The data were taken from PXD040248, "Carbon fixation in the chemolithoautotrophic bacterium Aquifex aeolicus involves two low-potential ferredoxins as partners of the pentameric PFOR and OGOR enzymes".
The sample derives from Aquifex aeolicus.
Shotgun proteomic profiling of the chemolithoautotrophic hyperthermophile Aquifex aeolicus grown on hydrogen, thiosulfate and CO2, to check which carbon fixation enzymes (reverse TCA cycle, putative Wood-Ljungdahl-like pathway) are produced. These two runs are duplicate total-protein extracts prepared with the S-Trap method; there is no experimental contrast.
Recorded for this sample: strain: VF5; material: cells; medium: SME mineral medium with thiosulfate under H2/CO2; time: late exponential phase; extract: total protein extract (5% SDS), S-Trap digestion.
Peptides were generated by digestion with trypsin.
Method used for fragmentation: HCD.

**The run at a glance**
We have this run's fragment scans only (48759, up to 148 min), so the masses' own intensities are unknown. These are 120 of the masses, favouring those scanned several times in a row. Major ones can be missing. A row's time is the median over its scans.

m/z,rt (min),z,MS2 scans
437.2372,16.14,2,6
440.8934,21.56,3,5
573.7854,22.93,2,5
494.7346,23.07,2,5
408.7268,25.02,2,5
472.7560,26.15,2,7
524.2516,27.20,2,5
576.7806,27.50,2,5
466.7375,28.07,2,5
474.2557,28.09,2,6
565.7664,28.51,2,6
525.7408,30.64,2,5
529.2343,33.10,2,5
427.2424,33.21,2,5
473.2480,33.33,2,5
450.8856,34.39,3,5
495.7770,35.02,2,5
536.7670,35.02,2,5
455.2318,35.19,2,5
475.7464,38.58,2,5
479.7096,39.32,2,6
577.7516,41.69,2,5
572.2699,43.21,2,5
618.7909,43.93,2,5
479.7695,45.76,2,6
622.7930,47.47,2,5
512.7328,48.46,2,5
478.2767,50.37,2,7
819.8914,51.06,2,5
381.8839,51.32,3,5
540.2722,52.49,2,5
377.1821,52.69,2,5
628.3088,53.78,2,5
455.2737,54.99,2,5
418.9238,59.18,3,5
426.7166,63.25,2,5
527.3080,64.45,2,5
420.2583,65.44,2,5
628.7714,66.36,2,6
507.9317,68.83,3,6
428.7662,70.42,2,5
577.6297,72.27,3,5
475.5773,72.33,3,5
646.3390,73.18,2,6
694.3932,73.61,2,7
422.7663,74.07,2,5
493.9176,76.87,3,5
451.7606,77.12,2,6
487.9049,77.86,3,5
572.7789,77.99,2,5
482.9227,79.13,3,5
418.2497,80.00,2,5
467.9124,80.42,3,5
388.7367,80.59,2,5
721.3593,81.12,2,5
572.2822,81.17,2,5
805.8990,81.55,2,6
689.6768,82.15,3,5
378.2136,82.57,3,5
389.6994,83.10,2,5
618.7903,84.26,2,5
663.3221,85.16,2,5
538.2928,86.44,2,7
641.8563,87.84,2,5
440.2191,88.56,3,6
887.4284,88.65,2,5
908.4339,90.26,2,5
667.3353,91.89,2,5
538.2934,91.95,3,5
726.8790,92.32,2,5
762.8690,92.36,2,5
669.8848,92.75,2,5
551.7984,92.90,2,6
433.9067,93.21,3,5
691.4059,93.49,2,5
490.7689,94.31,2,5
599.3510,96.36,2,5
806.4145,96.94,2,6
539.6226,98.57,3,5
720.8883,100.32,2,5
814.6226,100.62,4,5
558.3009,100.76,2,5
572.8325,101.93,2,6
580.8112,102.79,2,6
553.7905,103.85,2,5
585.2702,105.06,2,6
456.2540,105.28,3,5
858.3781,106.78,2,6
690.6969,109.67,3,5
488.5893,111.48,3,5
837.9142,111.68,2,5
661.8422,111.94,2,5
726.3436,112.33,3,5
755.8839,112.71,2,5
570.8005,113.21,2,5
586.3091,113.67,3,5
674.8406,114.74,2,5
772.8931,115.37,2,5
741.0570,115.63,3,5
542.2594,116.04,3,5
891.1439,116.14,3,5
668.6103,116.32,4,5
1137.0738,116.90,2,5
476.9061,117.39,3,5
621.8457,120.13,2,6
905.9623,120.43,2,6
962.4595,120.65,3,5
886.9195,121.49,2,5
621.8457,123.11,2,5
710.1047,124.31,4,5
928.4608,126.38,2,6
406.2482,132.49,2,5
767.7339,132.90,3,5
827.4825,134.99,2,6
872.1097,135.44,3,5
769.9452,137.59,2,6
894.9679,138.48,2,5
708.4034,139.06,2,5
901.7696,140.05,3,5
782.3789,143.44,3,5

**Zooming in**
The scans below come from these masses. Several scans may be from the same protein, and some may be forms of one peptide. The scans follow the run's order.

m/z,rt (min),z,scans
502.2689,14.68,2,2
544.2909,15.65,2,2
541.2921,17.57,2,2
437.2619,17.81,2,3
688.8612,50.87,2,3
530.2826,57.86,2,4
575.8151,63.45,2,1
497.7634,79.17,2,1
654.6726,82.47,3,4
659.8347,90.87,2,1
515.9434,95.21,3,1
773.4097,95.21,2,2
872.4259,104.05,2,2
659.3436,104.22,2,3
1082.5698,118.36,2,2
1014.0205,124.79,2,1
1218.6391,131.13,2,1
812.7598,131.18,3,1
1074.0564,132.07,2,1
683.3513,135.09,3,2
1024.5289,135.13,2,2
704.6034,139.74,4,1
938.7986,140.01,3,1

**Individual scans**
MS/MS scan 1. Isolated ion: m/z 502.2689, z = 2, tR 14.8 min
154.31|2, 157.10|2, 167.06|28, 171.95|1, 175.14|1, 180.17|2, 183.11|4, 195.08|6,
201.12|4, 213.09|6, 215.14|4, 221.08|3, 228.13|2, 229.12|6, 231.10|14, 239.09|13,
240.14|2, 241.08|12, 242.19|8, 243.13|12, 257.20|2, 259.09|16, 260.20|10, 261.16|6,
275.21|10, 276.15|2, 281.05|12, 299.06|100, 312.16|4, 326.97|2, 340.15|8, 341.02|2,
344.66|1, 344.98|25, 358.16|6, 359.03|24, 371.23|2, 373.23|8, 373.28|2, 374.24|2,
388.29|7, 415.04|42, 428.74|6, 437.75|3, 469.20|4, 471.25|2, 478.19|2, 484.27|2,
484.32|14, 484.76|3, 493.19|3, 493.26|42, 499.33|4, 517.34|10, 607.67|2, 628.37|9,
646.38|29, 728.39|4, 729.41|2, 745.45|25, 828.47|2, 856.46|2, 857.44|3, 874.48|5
Peptide candidates: {"EEVEELKK": 0.99}
Source protein: Ribonuclease Y (rny, O67622)
Labelled peaks: parent-H2O^2 = 493.26; y5 = 646.38; y6 = 745.45; b2 = 259.09; a2 = 231.10; b2-H2O = 241.08; y4 = 517.34; y2 = 275.21; y5-H2O = 628.37; b3-H2O = 340.15; y6^2 = 373.23; y3 = 388.29; b3 = 358.16; y7-H2O^2 = 428.74; b4-H2O = 469.20; y4-H2O = 499.33; b7 = 857.44; y7^2 = 437.75; y2-H2O = 257.20; VEEL internal = 471.25

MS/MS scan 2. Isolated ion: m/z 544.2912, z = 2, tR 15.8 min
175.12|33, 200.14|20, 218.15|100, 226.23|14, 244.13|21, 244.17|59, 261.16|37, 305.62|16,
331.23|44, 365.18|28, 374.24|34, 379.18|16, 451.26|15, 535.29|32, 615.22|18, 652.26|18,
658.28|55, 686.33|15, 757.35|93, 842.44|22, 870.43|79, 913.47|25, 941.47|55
Peptide candidates: {"EREENVLAK": 0.99}
Source protein: Ribonuclease Y (rny, O67622)
Labelled peaks: y2 = 218.15; b6 = 757.35; b7 = 870.43; b5 = 658.28; b8 = 941.47; y3 = 331.23; parent-H2O^2 = 535.29; a8 = 913.47; a7 = 842.44; y2-H2O = 200.14; b6^2 = 379.18

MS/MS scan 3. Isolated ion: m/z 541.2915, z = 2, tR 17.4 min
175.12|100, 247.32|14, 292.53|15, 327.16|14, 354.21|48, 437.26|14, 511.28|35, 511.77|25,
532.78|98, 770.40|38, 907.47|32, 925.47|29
Peptide candidates: {"REEELLHR": 0.70}
Source protein: Ribonuclease Y (rny, O67622), if the peptide is right
Labelled peaks: y1 = 175.12; parent-NH3^2 = 532.78; b6 = 770.40; b7 = 907.47; y7 = 925.47

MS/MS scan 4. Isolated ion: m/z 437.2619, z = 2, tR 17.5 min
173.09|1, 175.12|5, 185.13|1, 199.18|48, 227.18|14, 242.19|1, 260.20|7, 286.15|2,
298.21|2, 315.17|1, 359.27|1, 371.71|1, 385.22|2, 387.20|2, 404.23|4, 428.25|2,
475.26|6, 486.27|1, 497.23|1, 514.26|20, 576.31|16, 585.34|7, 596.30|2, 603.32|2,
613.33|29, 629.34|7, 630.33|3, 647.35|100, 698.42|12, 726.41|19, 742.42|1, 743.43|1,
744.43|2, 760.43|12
Peptide candidates: {"IIATATQR": 0.99}
Source protein: Ribonuclease Y (rny, O67622)
Labelled peaks: y6 = 647.35; a2 = 199.18; y5 = 576.31; b2 = 227.18; y7 = 760.43; y6-H2O = 629.34; y4 = 475.26; y1 = 175.12; y3 = 404.23; y2-NH3 = 286.15; b3 = 298.21; y3-NH3 = 387.20; AT internal = 173.09; y7-H2O^2 = 371.71; y6-H2O^2 = 315.17; IA internal = 185.13; y7-H2O = 742.42
Probable co-eluting peptide: RVEEVLK [z=2] - y2 = 260.20; y3 = 359.27; b3 = 385.22; b4 = 514.26; b5 = 613.33; b6 = 726.41

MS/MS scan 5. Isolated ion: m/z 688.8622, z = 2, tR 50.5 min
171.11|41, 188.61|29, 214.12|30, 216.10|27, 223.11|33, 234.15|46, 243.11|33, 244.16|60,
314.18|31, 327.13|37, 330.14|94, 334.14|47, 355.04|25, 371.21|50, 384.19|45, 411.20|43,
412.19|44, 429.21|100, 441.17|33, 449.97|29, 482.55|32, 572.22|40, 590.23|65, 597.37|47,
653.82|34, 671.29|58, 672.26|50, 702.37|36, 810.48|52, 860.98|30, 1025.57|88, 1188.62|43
Peptide candidates: {"TSYSQNVLLHSK": 0.99}
Source protein: Ribonuclease Y (rny, O67622)
Labelled peaks: SQNV internal = 429.21; SQN internal = 330.14; y9 = 1025.57; y7 = 810.48; y3 = 371.21; b3-H2O = 334.14; y5 = 597.37; y2 = 234.15; y10 = 1188.62

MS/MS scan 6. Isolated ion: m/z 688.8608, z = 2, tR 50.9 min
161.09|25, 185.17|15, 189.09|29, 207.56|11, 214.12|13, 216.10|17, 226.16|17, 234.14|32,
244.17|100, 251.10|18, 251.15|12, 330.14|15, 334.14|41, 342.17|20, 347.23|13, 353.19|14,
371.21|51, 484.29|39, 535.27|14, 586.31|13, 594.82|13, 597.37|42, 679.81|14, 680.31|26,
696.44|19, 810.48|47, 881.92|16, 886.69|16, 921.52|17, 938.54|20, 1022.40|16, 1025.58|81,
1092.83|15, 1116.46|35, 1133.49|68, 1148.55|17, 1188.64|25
The same precursor as scan 5 and at about the same time. Shared peaks include scan 5's y2, y3, y5, y7, y9 and y10.
Peptide candidates: {"TSYSQNVLLHSK": 0.99}
Source protein: Ribonuclease Y (rny, O67622)
Labelled peaks: y9 = 1025.58; y3 = 371.21; y7 = 810.48; y5 = 597.37; b3-H2O = 334.14; y4 = 484.29; y2 = 234.14; b2 = 189.09; y10 = 1188.64; a2 = 161.09; y8 = 938.54; y6 = 696.44; SY internal = 251.10; y8-NH3 = 921.52; SQ internal = 216.10; SQN internal = 330.14; y3-H2O = 353.19; y10^2 = 594.82; y10-NH3^2 = 586.31; NV internal = 214.12; LH internal = 251.15

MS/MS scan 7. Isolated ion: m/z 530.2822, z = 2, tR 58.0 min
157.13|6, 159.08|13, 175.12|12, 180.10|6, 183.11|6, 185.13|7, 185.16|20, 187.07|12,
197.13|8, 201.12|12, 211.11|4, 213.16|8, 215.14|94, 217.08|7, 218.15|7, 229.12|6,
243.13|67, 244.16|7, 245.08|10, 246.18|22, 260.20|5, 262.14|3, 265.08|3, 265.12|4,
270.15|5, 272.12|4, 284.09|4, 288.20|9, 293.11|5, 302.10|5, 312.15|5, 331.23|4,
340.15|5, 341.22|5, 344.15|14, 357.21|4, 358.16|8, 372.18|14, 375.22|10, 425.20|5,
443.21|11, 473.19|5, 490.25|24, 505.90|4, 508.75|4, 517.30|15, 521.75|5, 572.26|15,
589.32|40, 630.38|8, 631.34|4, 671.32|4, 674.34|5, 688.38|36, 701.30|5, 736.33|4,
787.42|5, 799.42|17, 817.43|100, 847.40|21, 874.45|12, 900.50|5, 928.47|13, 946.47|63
Peptide candidates: {"IEEVVDEVK": 0.99}
Source protein: Ribonuclease Y (rny, O67622)
Labelled peaks: y7 = 817.43; a2 = 215.14; b2 = 243.13; y8 = 946.47; y5 = 589.32; y6 = 688.38; y4 = 490.25; y2 = 246.18; y7-H2O = 799.42; b3 = 372.18; VDE internal = 344.15; y8-H2O = 928.47; EV-CO internal = 201.12; EVVD internal = 443.21; DE internal = 245.08; y3 = 375.22; EEV internal = 358.16; DE-CO internal = 217.08; EV internal = 229.12; EEV-H2O internal = 340.15; EV-H2O internal = 211.11; y3-H2O = 357.21

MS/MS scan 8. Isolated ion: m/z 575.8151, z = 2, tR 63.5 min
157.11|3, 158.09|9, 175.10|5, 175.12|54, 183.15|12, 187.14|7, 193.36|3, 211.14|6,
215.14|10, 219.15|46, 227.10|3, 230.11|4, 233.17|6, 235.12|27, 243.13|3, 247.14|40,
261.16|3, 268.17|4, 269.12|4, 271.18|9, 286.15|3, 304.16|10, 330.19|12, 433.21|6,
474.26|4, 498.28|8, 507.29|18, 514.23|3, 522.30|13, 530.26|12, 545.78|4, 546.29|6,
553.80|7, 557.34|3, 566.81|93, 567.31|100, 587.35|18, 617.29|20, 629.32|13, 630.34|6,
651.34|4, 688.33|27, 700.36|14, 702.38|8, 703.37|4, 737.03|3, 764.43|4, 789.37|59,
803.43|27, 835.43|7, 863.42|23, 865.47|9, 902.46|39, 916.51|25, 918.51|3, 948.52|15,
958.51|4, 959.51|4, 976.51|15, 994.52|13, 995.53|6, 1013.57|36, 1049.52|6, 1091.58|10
Peptide candidates: {"RETLEAYIR": 0.99}
Source protein: Ribonuclease Y (rny, O67622)
Labelled peaks: parent-H2O^2 isotope = 567.31; parent-H2O^2 = 566.81; y1 = 175.12; b7 = 863.42; b8 = 976.51; b6 = 700.36; b5 = 629.32; y8 = 994.52; y4 = 522.30; y2-NH3 = 271.18; y1-NH3 = 158.09; y7 = 865.47; a7 = 835.43; y6 = 764.43; b2-NH3 = 269.12; b2 = 286.15; y1-H2O = 157.11
Probable co-eluting peptide: VFITASPEER [z=2] - b2 = 247.14; y2 = 304.16; y3 = 433.21; y4 = 530.26; y5 = 617.29; y6 = 688.33; y7 = 789.37; y8 = 902.46; y9 = 1049.52

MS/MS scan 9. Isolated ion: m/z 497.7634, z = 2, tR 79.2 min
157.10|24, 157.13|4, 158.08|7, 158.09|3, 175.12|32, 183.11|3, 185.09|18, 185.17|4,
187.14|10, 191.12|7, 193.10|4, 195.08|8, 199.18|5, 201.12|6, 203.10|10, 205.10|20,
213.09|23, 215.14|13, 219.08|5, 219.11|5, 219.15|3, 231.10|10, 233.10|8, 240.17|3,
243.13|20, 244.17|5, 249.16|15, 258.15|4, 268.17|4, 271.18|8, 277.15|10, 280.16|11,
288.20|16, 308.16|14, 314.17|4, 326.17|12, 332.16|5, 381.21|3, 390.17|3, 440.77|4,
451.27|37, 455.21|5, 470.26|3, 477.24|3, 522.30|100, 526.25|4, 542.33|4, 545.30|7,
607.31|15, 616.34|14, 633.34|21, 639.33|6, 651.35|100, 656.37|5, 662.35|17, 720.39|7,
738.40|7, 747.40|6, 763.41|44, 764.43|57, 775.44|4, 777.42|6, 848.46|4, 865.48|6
Relative to scan 8, the neutral mass is about 156.10 Da lighter. The peaks in common include that scan's y1, y4, y6 and y7.
Peptide candidates: {"ETLEAYIR": 0.99}
Source protein: Ribonuclease Y (rny, O67622)
Labelled peaks: y5 = 651.35; y4 = 522.30; y6 = 764.43; y3 = 451.27; y1 = 175.12; b2-H2O = 213.09; y5-H2O = 633.34; LE internal = 243.13; y2 = 288.20; YI-CO internal = 249.16; TL internal = 215.14; b3-H2O = 326.17; a2 = 203.10; b2 = 231.10; TL-CO internal = 187.14; YI internal = 277.15; y2-NH3 = 271.18; y6-NH3 = 747.40; y7 = 865.48; b4-H2O = 455.21; b5-H2O = 526.25; LEA internal = 314.17; y7-NH3 = 848.46; LEAY internal = 477.24; y1-NH3 = 158.09

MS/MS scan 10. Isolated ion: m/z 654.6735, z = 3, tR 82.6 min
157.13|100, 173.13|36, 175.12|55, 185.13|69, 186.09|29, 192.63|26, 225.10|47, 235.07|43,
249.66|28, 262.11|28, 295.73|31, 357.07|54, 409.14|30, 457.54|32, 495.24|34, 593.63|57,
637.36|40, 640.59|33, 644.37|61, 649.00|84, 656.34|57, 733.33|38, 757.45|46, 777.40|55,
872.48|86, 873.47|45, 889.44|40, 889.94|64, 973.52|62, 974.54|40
Peptide candidates: {"AISHELGGSHTDIGVELAR": 0.90}
Source protein: Ribonuclease Y (rny, O67622)
Labelled peaks: a2 = 157.13; y8 = 872.48; parent-NH3^3 = 649.00; b2 = 185.13; y17^2 isotope = 889.94; y9 = 973.52; y6 = 644.37; y13^2 = 656.34; y15^2 = 777.40; y1 = 175.12; SH internal = 225.10; y7 = 757.45; y17^2 = 889.44; b10^2 = 495.24

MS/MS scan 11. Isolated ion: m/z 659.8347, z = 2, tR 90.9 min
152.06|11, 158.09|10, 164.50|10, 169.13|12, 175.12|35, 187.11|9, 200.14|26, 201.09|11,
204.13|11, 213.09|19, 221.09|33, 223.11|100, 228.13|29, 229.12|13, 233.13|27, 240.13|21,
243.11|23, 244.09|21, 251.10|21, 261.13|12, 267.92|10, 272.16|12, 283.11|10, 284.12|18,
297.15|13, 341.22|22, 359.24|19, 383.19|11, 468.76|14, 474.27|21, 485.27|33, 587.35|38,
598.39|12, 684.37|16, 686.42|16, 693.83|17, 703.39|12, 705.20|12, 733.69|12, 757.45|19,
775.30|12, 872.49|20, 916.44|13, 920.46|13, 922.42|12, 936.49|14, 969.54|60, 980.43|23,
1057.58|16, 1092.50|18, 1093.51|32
Peptide candidates: {"YGEPDAVIN[Deamidated]AIR": 0.98}
Source protein: Ribonuclease Y (rny, O67622)
Labelled peaks: y9 = 969.54; y5 = 587.35; y1 = 175.12; b2 = 221.09; y9^2 = 485.27; y4 = 474.27; y8 = 872.49; y7 = 757.45; y3 = 359.24; GEP internal = 284.12; y6 = 686.42; y1-NH3 = 158.09

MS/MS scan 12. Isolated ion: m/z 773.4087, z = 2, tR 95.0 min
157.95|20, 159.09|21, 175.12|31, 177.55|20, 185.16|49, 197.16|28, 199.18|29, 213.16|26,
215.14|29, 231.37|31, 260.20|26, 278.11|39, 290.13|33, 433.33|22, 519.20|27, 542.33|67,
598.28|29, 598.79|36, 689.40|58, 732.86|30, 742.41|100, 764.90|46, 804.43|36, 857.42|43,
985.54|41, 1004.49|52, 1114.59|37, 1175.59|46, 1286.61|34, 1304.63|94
Peptide candidates: {"KIEEELDFPGQIK": 0.99}
Source protein: Ribonuclease Y (rny, O67622)
Labelled peaks: b6 = 742.41; y11 = 1304.63; y5 = 542.33; y6 = 689.40; b8 = 1004.49; parent-NH3^2 = 764.90; y10 = 1175.59; b7 = 857.42; y7 = 804.43; b11 = 1286.61; y2 = 260.20

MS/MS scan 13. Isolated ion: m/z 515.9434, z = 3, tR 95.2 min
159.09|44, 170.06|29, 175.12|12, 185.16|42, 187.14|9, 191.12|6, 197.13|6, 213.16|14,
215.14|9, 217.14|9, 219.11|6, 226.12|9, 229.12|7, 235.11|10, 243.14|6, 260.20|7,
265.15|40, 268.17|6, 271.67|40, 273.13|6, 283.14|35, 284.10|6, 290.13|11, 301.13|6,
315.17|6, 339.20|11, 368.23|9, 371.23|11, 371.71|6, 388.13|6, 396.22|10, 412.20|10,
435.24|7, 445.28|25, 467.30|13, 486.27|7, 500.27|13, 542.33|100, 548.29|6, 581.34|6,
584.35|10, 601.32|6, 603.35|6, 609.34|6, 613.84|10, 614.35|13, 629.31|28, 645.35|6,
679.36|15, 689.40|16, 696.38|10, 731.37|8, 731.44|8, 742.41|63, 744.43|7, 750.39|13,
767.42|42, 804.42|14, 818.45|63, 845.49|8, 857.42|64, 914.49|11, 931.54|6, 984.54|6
Same neutral mass as scan 12, in a different charge state and at about the same time. Shared peaks include scan 12's b7, y2, y5, y6 and y7.
Peptide candidates: {"KIEEELDFPGQIK": 0.99}
Source protein: Ribonuclease Y (rny, O67622)
Labelled peaks: y5 = 542.33; b7 = 857.42; y5^2 = 271.67; PGQ internal = 283.14; b5 = 629.31; y4 = 445.28; y6 = 689.40; y7 = 804.42; b4 = 500.27; b3 = 371.23; y2 = 260.20; a5 = 601.32; EEE internal = 388.13

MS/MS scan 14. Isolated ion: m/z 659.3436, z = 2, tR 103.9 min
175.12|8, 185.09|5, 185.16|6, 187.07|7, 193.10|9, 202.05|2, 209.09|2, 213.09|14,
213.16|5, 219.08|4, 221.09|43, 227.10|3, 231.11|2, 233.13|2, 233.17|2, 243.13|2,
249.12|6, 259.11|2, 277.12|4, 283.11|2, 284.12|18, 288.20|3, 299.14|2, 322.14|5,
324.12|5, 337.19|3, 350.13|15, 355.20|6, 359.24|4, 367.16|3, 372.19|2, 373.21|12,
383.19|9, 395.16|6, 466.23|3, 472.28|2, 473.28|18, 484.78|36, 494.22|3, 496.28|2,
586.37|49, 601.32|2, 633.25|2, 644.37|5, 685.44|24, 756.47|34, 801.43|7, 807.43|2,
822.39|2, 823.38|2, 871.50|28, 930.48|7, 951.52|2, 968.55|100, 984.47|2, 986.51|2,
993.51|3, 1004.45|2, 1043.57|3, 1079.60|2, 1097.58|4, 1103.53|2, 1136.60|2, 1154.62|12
Relative to scan 11, this peptide measures about 0.98 Da lighter. The peaks in common include that scan's b2, y1 and y3. Moved by the same mass: scan 11's y4 to 473.28, y5 to 586.37, y6 to 685.44, y7 to 756.47, y8 to 871.50.
Peptide candidates: {"YGEPDAVINAIR": 0.99}
Source protein: Ribonuclease Y (rny, O67622)
Labelled peaks: y9 = 968.55; y5 = 586.37; b2 = 221.09; y9^2 = 484.78; y7 = 756.47; y8 = 871.50; y6 = 685.44; y4 = 473.28; GEP internal = 284.12; b3 = 350.13; PD internal = 213.09; y11 = 1154.62; PDAV internal = 383.19; a2 = 193.10; y1 = 175.12; GE internal = 187.07; VI-CO internal = 185.16; PD-CO internal = 185.09; VI internal = 213.16; a3 = 322.14; y3 = 359.24; y2 = 288.20; EP internal = 227.10; y9-NH3 = 951.52; PDAVI internal = 496.28; EP-H2O internal = 209.09; b6 = 633.25; y11-H2O = 1136.60

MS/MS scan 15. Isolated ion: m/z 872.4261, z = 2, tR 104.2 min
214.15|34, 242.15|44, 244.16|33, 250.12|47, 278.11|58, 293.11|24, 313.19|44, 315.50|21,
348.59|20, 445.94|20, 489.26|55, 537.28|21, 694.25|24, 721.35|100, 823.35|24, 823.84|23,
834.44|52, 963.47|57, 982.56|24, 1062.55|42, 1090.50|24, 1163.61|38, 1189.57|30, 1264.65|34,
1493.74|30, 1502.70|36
Peptide candidates: {"NYTTTTVELPSNEFK": 0.99}
Source protein: Ribonuclease Y (rny, O67622)
Labelled peaks: y6 = 721.35; b2 = 278.11; y8 = 963.47; y7 = 834.44; a2 = 250.12; y9 = 1062.55; y10 = 1163.61; y11 = 1264.65; b11-H2O = 1189.57

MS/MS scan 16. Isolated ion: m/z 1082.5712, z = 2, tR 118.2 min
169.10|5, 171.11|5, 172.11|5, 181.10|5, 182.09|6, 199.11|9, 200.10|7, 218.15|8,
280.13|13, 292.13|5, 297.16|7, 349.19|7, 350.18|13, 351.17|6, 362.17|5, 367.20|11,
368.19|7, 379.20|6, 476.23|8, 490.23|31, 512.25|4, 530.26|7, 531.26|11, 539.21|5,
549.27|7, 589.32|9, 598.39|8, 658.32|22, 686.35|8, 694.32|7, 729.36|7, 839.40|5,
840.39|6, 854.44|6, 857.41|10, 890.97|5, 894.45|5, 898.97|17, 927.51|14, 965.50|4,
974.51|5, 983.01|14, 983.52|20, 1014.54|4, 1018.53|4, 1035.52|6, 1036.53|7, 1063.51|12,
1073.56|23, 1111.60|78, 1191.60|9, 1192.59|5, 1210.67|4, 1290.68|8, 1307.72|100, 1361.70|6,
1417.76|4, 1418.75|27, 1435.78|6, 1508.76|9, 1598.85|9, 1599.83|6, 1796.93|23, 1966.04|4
Peptide candidates: {"QAPAPTYQPVPSPQILEEAK": 0.99}
Source protein: Ribonuclease Y (rny, O67622)
Labelled peaks: y12 = 1307.72; y10 = 1111.60; PTYQ internal = 490.23; y13-NH3 = 1418.75; parent-H2O^2 = 1073.56; y16 = 1796.93; PAPTYQ internal = 658.32; y16^2 = 898.97; y8 = 927.51; y18^2 = 983.01; b4-H2O = 350.18; b3-NH3 = 280.13; PAPT internal = 367.20; b8 = 857.41; PT internal = 199.11; y14 = 1598.85; y5 = 589.32; y2 = 218.15; y4 = 476.23; y12-NH3 = 1290.68; PTYQPV internal = 686.35; b2 = 200.10; b4 = 368.19; b7 = 729.36; b6-NH3 = 549.27; b3 = 297.16; PAPTY internal = 530.26; b10-H2O isotope = 1036.53; b10-H2O = 1035.52; b2-H2O = 182.09; y13 = 1435.78; b4-NH3 = 351.17; b8-NH3 = 840.39; a2 = 172.11; AP internal = 169.10; PT-CO internal = 171.11; b8-H2O = 839.40; y18-NH3^2 = 974.51; PT-H2O internal = 181.10; PTY internal = 362.17; YQ internal = 292.13; y11 = 1210.67; y9 = 1014.54; y13-H2O = 1417.76; y19^2 = 1018.53

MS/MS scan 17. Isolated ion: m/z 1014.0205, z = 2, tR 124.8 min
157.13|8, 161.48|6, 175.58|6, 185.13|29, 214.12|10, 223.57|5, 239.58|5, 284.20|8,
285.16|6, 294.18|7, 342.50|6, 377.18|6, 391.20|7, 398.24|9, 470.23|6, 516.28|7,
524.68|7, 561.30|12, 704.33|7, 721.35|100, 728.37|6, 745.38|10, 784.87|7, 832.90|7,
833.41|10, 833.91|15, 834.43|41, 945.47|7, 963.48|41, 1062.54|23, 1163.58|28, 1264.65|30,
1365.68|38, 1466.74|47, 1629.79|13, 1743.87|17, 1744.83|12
Against scan 15, this peptide measures about 283.19 Da heavier. Shared peaks include scan 15's y6, y7, y8, y9 and y11. Moved by the same mass: scan 15's b2 to 561.30 (b5 here).
Peptide candidates: {"IAVNYTTTTVELPSNEFK": 0.99}
Source protein: Ribonuclease Y (rny, O67622)
Labelled peaks: y6 = 721.35; y13 = 1466.74; y8 = 963.48; y7 = 834.43; y12 = 1365.68; y11 = 1264.65; b2 = 185.13; y10 = 1163.58; y9 = 1062.54; y15 = 1743.87; y14 = 1629.79; b5 = 561.30; b7-H2O = 745.38; VN internal = 214.12; b4 = 398.24; a2 = 157.13; b3 = 284.20; y2 = 294.18; y6-NH3 = 704.33; y8-H2O = 945.47; AVN internal = 285.16; VNY internal = 377.18

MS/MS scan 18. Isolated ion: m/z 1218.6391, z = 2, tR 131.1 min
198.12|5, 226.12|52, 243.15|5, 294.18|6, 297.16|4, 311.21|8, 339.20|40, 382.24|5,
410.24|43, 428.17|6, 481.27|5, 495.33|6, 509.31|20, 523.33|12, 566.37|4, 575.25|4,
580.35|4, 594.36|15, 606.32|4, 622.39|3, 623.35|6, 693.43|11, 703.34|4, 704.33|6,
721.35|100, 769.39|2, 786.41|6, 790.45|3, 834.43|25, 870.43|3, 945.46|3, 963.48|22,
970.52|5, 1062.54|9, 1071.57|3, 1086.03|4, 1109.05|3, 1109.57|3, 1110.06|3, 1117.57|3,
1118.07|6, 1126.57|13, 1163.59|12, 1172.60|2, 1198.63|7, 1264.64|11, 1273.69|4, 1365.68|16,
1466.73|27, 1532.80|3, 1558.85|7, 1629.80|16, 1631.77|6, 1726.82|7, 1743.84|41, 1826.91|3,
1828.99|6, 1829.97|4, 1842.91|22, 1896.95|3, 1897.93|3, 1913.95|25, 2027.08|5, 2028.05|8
Against scan 17, this peptide measures about 409.24 Da heavier. Recurring here: scan 17's y8, y9, y10, y11, y12, y13, y14 and y15. Shifted by that mass: scan 17's b2 to 594.36 (b6 here), b3 to 693.43 (b7 here).
Peptide candidates: {"LAPQIAVNYTTTTVELPSNEFK": 0.99}
Source protein: Ribonuclease Y (rny, O67622)
Labelled peaks: y6 = 721.35; PQ internal = 226.12; b4 = 410.24; y15 = 1743.84; PQI internal = 339.20; y13 = 1466.73; y7 = 834.43; y17 = 1913.95; y16 = 1842.91; y8 = 963.48; PQIAV internal = 509.31; y12 = 1365.68; y14 = 1629.80; b6 = 594.36; y20^2 = 1126.57; b5 = 523.33; y10 = 1163.59; y11 = 1264.64; b7 = 693.43; y9 = 1062.54; y15-NH3 = 1726.82; PSNE internal = 428.17; a5 = 495.33; y2 = 294.18; y6-NH3 = 704.33; PQIAVN internal = 623.35; y20-NH3^2 = 1118.07; a4 = 382.24; PQ-CO internal = 198.12; APQ internal = 297.16; y6-H2O = 703.34; a6 = 566.37; y8-H2O = 945.46; b8-NH3 = 790.45; b10 = 1071.57; y20-H2O^2 = 1117.57

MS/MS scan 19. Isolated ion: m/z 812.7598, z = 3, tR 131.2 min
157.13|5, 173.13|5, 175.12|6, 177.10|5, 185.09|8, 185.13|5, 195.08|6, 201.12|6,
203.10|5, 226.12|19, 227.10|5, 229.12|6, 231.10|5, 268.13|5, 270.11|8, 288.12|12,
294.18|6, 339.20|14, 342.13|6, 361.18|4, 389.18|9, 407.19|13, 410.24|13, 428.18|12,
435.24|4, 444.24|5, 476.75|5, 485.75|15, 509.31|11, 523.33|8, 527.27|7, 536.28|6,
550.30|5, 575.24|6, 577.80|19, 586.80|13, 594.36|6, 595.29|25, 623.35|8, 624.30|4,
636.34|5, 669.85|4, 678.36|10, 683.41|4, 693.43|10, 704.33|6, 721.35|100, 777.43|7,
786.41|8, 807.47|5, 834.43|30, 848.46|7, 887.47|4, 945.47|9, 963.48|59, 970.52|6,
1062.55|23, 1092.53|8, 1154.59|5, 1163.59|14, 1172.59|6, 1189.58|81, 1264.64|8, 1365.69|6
The same neutral mass as scan 18, in a different charge state and at about the same time. Shared peaks include scan 18's y2, y6, y7, y8, y9, y10, y11 and y12.
Peptide candidates: {"LAPQIAVNYTTTTVELPSNEFK": 0.99}
Source protein: Ribonuclease Y (rny, O67622)
Labelled peaks: y6 = 721.35; y8 = 963.48; y7 = 834.43; y9 = 1062.55; PQ internal = 226.12; y10 = 1163.59; PQI internal = 339.20; b4 = 410.24; PSNE internal = 428.18; PQIAV internal = 509.31; b7 = 693.43; y8-H2O = 945.47; PQIAVN internal = 623.35; PS internal = 185.09; y11 = 1264.64; b5 = 523.33; b6 = 594.36; y12 = 1365.69; VE internal = 229.12; y2 = 294.18; PSNEF internal = 575.24; b9 = 970.52; TV internal = 201.12; y6-NH3 = 704.33; TT internal = 203.10; TV-CO internal = 173.13; b8 = 807.47; b2 = 185.13; a2 = 157.13; y5 = 624.30; y6^2 = 361.18
Probable co-eluting peptide: ETGFPEDAVQFIDR [z=2] - y1 = 175.12; b2 = 231.10; b3 = 288.12; y4 = 550.30; y5 = 678.36; y6 = 777.43; y7 = 848.46; y9 = 1092.53; y10 = 1189.58

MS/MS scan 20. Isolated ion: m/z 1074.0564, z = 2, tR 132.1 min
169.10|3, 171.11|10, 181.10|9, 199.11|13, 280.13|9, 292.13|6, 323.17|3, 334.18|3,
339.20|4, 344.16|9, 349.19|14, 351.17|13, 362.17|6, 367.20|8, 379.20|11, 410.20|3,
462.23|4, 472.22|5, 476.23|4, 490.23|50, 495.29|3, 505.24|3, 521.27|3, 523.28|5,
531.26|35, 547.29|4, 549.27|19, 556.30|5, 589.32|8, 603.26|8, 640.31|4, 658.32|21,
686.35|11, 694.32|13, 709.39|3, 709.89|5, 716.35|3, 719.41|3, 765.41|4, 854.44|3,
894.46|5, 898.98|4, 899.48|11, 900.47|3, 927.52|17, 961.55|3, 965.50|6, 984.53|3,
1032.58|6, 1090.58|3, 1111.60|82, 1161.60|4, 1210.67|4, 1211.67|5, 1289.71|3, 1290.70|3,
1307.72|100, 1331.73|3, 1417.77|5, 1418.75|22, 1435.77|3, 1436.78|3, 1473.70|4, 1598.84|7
Relative to scan 16, this peptide measures about 17.03 Da lighter. Recurring here: scan 16's y5, y8, y10, y11, y12, y13, y14 and y16^2. Moved by the same mass: scan 16's b3 to 280.13, b4 to 351.17.
Peptide candidates: {"[Gln->pyro-Glu]-QAPAPTYQPVPSPQILEEAK": 0.99}
Source protein: Ribonuclease Y (rny, O67622)
Labelled peaks: y12 = 1307.72; y10 = 1111.60; PTYQ internal = 490.23; b6-H2O = 531.26; y13-NH3 = 1418.75; PAPTYQ internal = 658.32; b6 = 549.27; y8 = 927.52; PT internal = 199.11; b7-H2O = 694.32; b4 = 351.17; PTYQPV internal = 686.35; PT-CO internal = 171.11; b3 = 280.13; PTY-H2O internal = 344.16; PT-H2O internal = 181.10; y5 = 589.32; PAPT internal = 367.20; y14 = 1598.84; PTY internal = 362.17; YQ internal = 292.13; PSPQI internal = 523.28; y13-H2O = 1417.77; y11 isotope = 1211.67; y13-NH3^2 = 709.89; y10^2 = 556.30; y16^2 = 898.98; PQI internal = 339.20; y11 = 1210.67; y4 = 476.23; y13 isotope = 1436.78; a4 = 323.17; y13-H2O^2 = 709.39; a6 = 521.27; AP internal = 169.10; y12-NH3 = 1290.70; PSPQ internal = 410.20; y13 = 1435.77; y12-H2O = 1289.71

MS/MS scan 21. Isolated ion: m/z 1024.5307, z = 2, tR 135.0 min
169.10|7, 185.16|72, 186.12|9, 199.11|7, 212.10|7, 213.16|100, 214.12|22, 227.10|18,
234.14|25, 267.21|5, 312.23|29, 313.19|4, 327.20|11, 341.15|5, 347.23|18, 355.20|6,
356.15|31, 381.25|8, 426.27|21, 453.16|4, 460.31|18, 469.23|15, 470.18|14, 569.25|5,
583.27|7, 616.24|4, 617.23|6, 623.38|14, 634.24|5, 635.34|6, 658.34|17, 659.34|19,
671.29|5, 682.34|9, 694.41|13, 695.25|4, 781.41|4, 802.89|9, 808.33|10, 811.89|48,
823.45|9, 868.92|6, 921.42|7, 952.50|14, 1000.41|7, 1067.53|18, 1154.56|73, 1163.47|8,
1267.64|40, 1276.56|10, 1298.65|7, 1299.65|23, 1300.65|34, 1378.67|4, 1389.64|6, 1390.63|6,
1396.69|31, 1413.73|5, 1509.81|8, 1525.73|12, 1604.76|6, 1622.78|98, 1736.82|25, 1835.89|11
Peptide candidates: {"VIVNPEEISDEEAYLLSK": 0.90}
Source protein: Ribonuclease Y (rny, O67622)
Labelled peaks: b2 = 213.16; y14 = 1622.78; y10 = 1154.56; a2 = 185.16; y14^2 = 811.89; y11 = 1267.64; PEE internal = 356.15; y12 = 1396.69; b3 = 312.23; y15 = 1736.82; y2 = 234.14; VN internal = 214.12; b4 = 426.27; PE internal = 227.10; y3 = 347.23; y4 = 460.31; y9 = 1067.53; PEEI internal = 469.23; y5 = 623.38; NPEE internal = 470.18; y8 = 952.50; y6 = 694.41; y13 = 1525.73; IVN internal = 327.20; y16 = 1835.89; VN-CO internal = 186.12; y7 = 823.45; y14-H2O^2 = 802.89; NP internal = 212.10; PE-CO internal = 199.11; b6-NH3 = 635.34; y14-H2O = 1604.76; y15^2 = 868.92; PEEISD internal = 671.29; NPE internal = 341.15; b7 = 781.41; y12-H2O = 1378.67

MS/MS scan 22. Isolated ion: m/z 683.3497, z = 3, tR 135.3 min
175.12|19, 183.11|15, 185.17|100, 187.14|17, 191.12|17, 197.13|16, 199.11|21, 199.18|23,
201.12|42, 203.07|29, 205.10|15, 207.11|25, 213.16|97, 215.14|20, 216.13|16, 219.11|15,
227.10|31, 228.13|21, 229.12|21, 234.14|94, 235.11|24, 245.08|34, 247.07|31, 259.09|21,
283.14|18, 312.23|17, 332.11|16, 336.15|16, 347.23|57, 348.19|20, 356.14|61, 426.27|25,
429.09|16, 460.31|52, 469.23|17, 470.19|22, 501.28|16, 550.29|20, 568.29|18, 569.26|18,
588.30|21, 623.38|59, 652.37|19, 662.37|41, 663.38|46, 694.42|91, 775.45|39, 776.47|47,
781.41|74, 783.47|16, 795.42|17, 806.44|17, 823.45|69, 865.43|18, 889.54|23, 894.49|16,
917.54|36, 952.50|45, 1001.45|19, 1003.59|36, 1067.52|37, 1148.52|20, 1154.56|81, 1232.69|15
Same neutral mass as scan 21, at another charge and at about the same time. Recurring here: that scan's y3, y4, y5, y6, y7, y8, y9 and y10.
Peptide candidates: {"VIVNPEEISDEEAYLLSK": 0.99}
Source protein: Ribonuclease Y (rny, O67622)
Labelled peaks: a2 = 185.17; b2 = 213.16; y2 = 234.14; y6 = 694.42; y10 = 1154.56; b7 = 781.41; y7 = 823.45; PEE internal = 356.14; y5 = 623.38; y3 = 347.23; y4 = 460.31; y8 = 952.50; IS internal = 201.12; y9 = 1067.52; DE internal = 245.08; PE internal = 227.10; SD internal = 203.07; AY-CO internal = 207.11; b4 = 426.27; AY internal = 235.11; NPEE internal = 470.19; PE-CO internal = 199.11; EE internal = 259.09; AYL internal = 348.19; b6 = 652.37; PEEI internal = 469.23; b3 = 312.23; y2-H2O = 216.13; SDE internal = 332.11; b8 = 894.49; IS-H2O internal = 183.11

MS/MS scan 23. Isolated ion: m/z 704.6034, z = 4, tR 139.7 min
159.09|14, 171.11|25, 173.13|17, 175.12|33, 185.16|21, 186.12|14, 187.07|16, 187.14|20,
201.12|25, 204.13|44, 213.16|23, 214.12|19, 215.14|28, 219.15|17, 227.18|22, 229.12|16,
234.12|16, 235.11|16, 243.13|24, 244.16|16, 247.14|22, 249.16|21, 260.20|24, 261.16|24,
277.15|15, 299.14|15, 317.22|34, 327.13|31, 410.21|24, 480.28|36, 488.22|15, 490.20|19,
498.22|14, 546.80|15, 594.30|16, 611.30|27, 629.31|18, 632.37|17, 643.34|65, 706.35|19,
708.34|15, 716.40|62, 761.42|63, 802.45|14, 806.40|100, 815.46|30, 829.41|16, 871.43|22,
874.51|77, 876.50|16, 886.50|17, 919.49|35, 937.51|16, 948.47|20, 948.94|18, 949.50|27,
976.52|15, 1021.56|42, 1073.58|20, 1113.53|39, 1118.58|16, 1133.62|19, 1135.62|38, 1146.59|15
Peptide candidates: {"IGEETVYELDLHDINPGLYYYIGK at M+1": 0.90}
Source protein: Ribonuclease Y (rny, O67622)
Labelled peaks: y6 = 806.40; y5 = 643.34; y2 = 204.13; y4 = 480.28; y7 = 919.49; y3 = 317.22; b6-H2O = 611.30; b2 = 171.11; b15^2 = 871.43; b17^2 = 948.47; y9 = 1073.58; YYY internal = 490.20; b6 = 629.31; y10^2 = 594.30; y8 = 976.52; y2-H2O = 186.12

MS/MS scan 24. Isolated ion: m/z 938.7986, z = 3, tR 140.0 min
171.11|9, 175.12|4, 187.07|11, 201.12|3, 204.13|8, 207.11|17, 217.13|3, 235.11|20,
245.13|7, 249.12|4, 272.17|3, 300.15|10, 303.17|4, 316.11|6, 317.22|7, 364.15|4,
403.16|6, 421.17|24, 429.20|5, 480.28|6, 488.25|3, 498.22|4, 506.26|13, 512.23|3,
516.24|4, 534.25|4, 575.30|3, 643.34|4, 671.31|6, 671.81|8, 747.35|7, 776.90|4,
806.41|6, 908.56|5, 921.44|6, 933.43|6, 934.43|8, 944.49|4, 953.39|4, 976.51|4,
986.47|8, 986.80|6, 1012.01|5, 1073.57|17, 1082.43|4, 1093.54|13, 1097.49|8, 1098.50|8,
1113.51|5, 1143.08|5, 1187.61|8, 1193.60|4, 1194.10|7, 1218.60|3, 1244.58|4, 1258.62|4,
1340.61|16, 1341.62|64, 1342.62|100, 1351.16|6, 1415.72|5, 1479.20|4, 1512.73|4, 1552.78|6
Peptide candidates: {"IGEETVYELDLHDINPGLYYYIGK": 0.99}
Source protein: Ribonuclease Y (rny, O67622)
Labelled peaks: y9 = 1073.57; y18^2 = 1093.54; GE internal = 187.07; b3 = 300.15; b2 = 171.11; y2 = 204.13; y10 = 1187.61; y3 = 317.22; y20^2 isotope = 1194.10; GEE internal = 316.11; y4 = 480.28; y6 = 806.41; y13 = 1552.78; y23^2 = 1351.16; y12 = 1415.72; y19^2 = 1143.08; b4 = 429.20; y17^2 = 1012.01; y5 = 643.34; y20^2 = 1193.60; y8 = 976.51; y13^2 = 776.90; b5-H2O = 512.23; TV internal = 201.12
Probable co-eluting peptide: SFEGIPFYWGDADELK [z=2] - b2 = 235.11; b3 = 364.15; b4 = 421.17; b5 = 534.25; y5 = 575.30; y7 = 747.35; y8 = 933.43; y11 = 1340.61

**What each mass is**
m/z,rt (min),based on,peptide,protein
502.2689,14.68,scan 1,EEVEELKK,rny
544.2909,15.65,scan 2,EREENVLAK,rny
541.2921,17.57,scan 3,REEELLHR (uncertain),"rny, if the peptide is right"
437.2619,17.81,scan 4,IIATATQR,rny
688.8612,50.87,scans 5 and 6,TSYSQNVLLHSK,rny
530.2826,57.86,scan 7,IEEVVDEVK,rny
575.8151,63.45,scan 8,RETLEAYIR,rny
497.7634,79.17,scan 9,ETLEAYIR,rny
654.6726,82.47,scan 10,AISHELGGSHTDIGVELAR,rny
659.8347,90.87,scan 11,YGEPDAVIN[Deamidated]AIR,rny
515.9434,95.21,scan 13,KIEEELDFPGQIK,rny
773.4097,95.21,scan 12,KIEEELDFPGQIK,rny
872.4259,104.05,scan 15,NYTTTTVELPSNEFK,rny
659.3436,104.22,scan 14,YGEPDAVINAIR,rny
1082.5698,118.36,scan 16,QAPAPTYQPVPSPQILEEAK,rny
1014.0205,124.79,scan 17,IAVNYTTTTVELPSNEFK,rny
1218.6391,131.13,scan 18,LAPQIAVNYTTTTVELPSNEFK,rny
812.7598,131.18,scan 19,LAPQIAVNYTTTTVELPSNEFK,rny
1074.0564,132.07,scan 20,[Gln->pyro-Glu]-QAPAPTYQPVPSPQILEEAK,rny
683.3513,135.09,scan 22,VIVNPEEISDEEAYLLSK,rny
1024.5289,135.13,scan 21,VIVNPEEISDEEAYLLSK,rny
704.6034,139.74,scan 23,IGEETVYELDLHDINPGLYYYIGK at M+1,rny
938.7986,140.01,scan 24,IGEETVYELDLHDINPGLYYYIGK,rny

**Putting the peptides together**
- Scans 1, 2, 4, 5, 6, 7, 8, 9, 10, 11, 12, 13, 14, 15, 16, 17, 18, 19, 20, 21, 22, 23 and 24: 16 peptides of Ribonuclease Y (rny, O67622). These scans cover residues 28-47, 110-118, 169-176, 231-260, 322-330, 340-363, 368-379, 411-429, 431-442, 473-481, 510-527 and 532-544 of its 558 residues. Scan 3 may belong here too.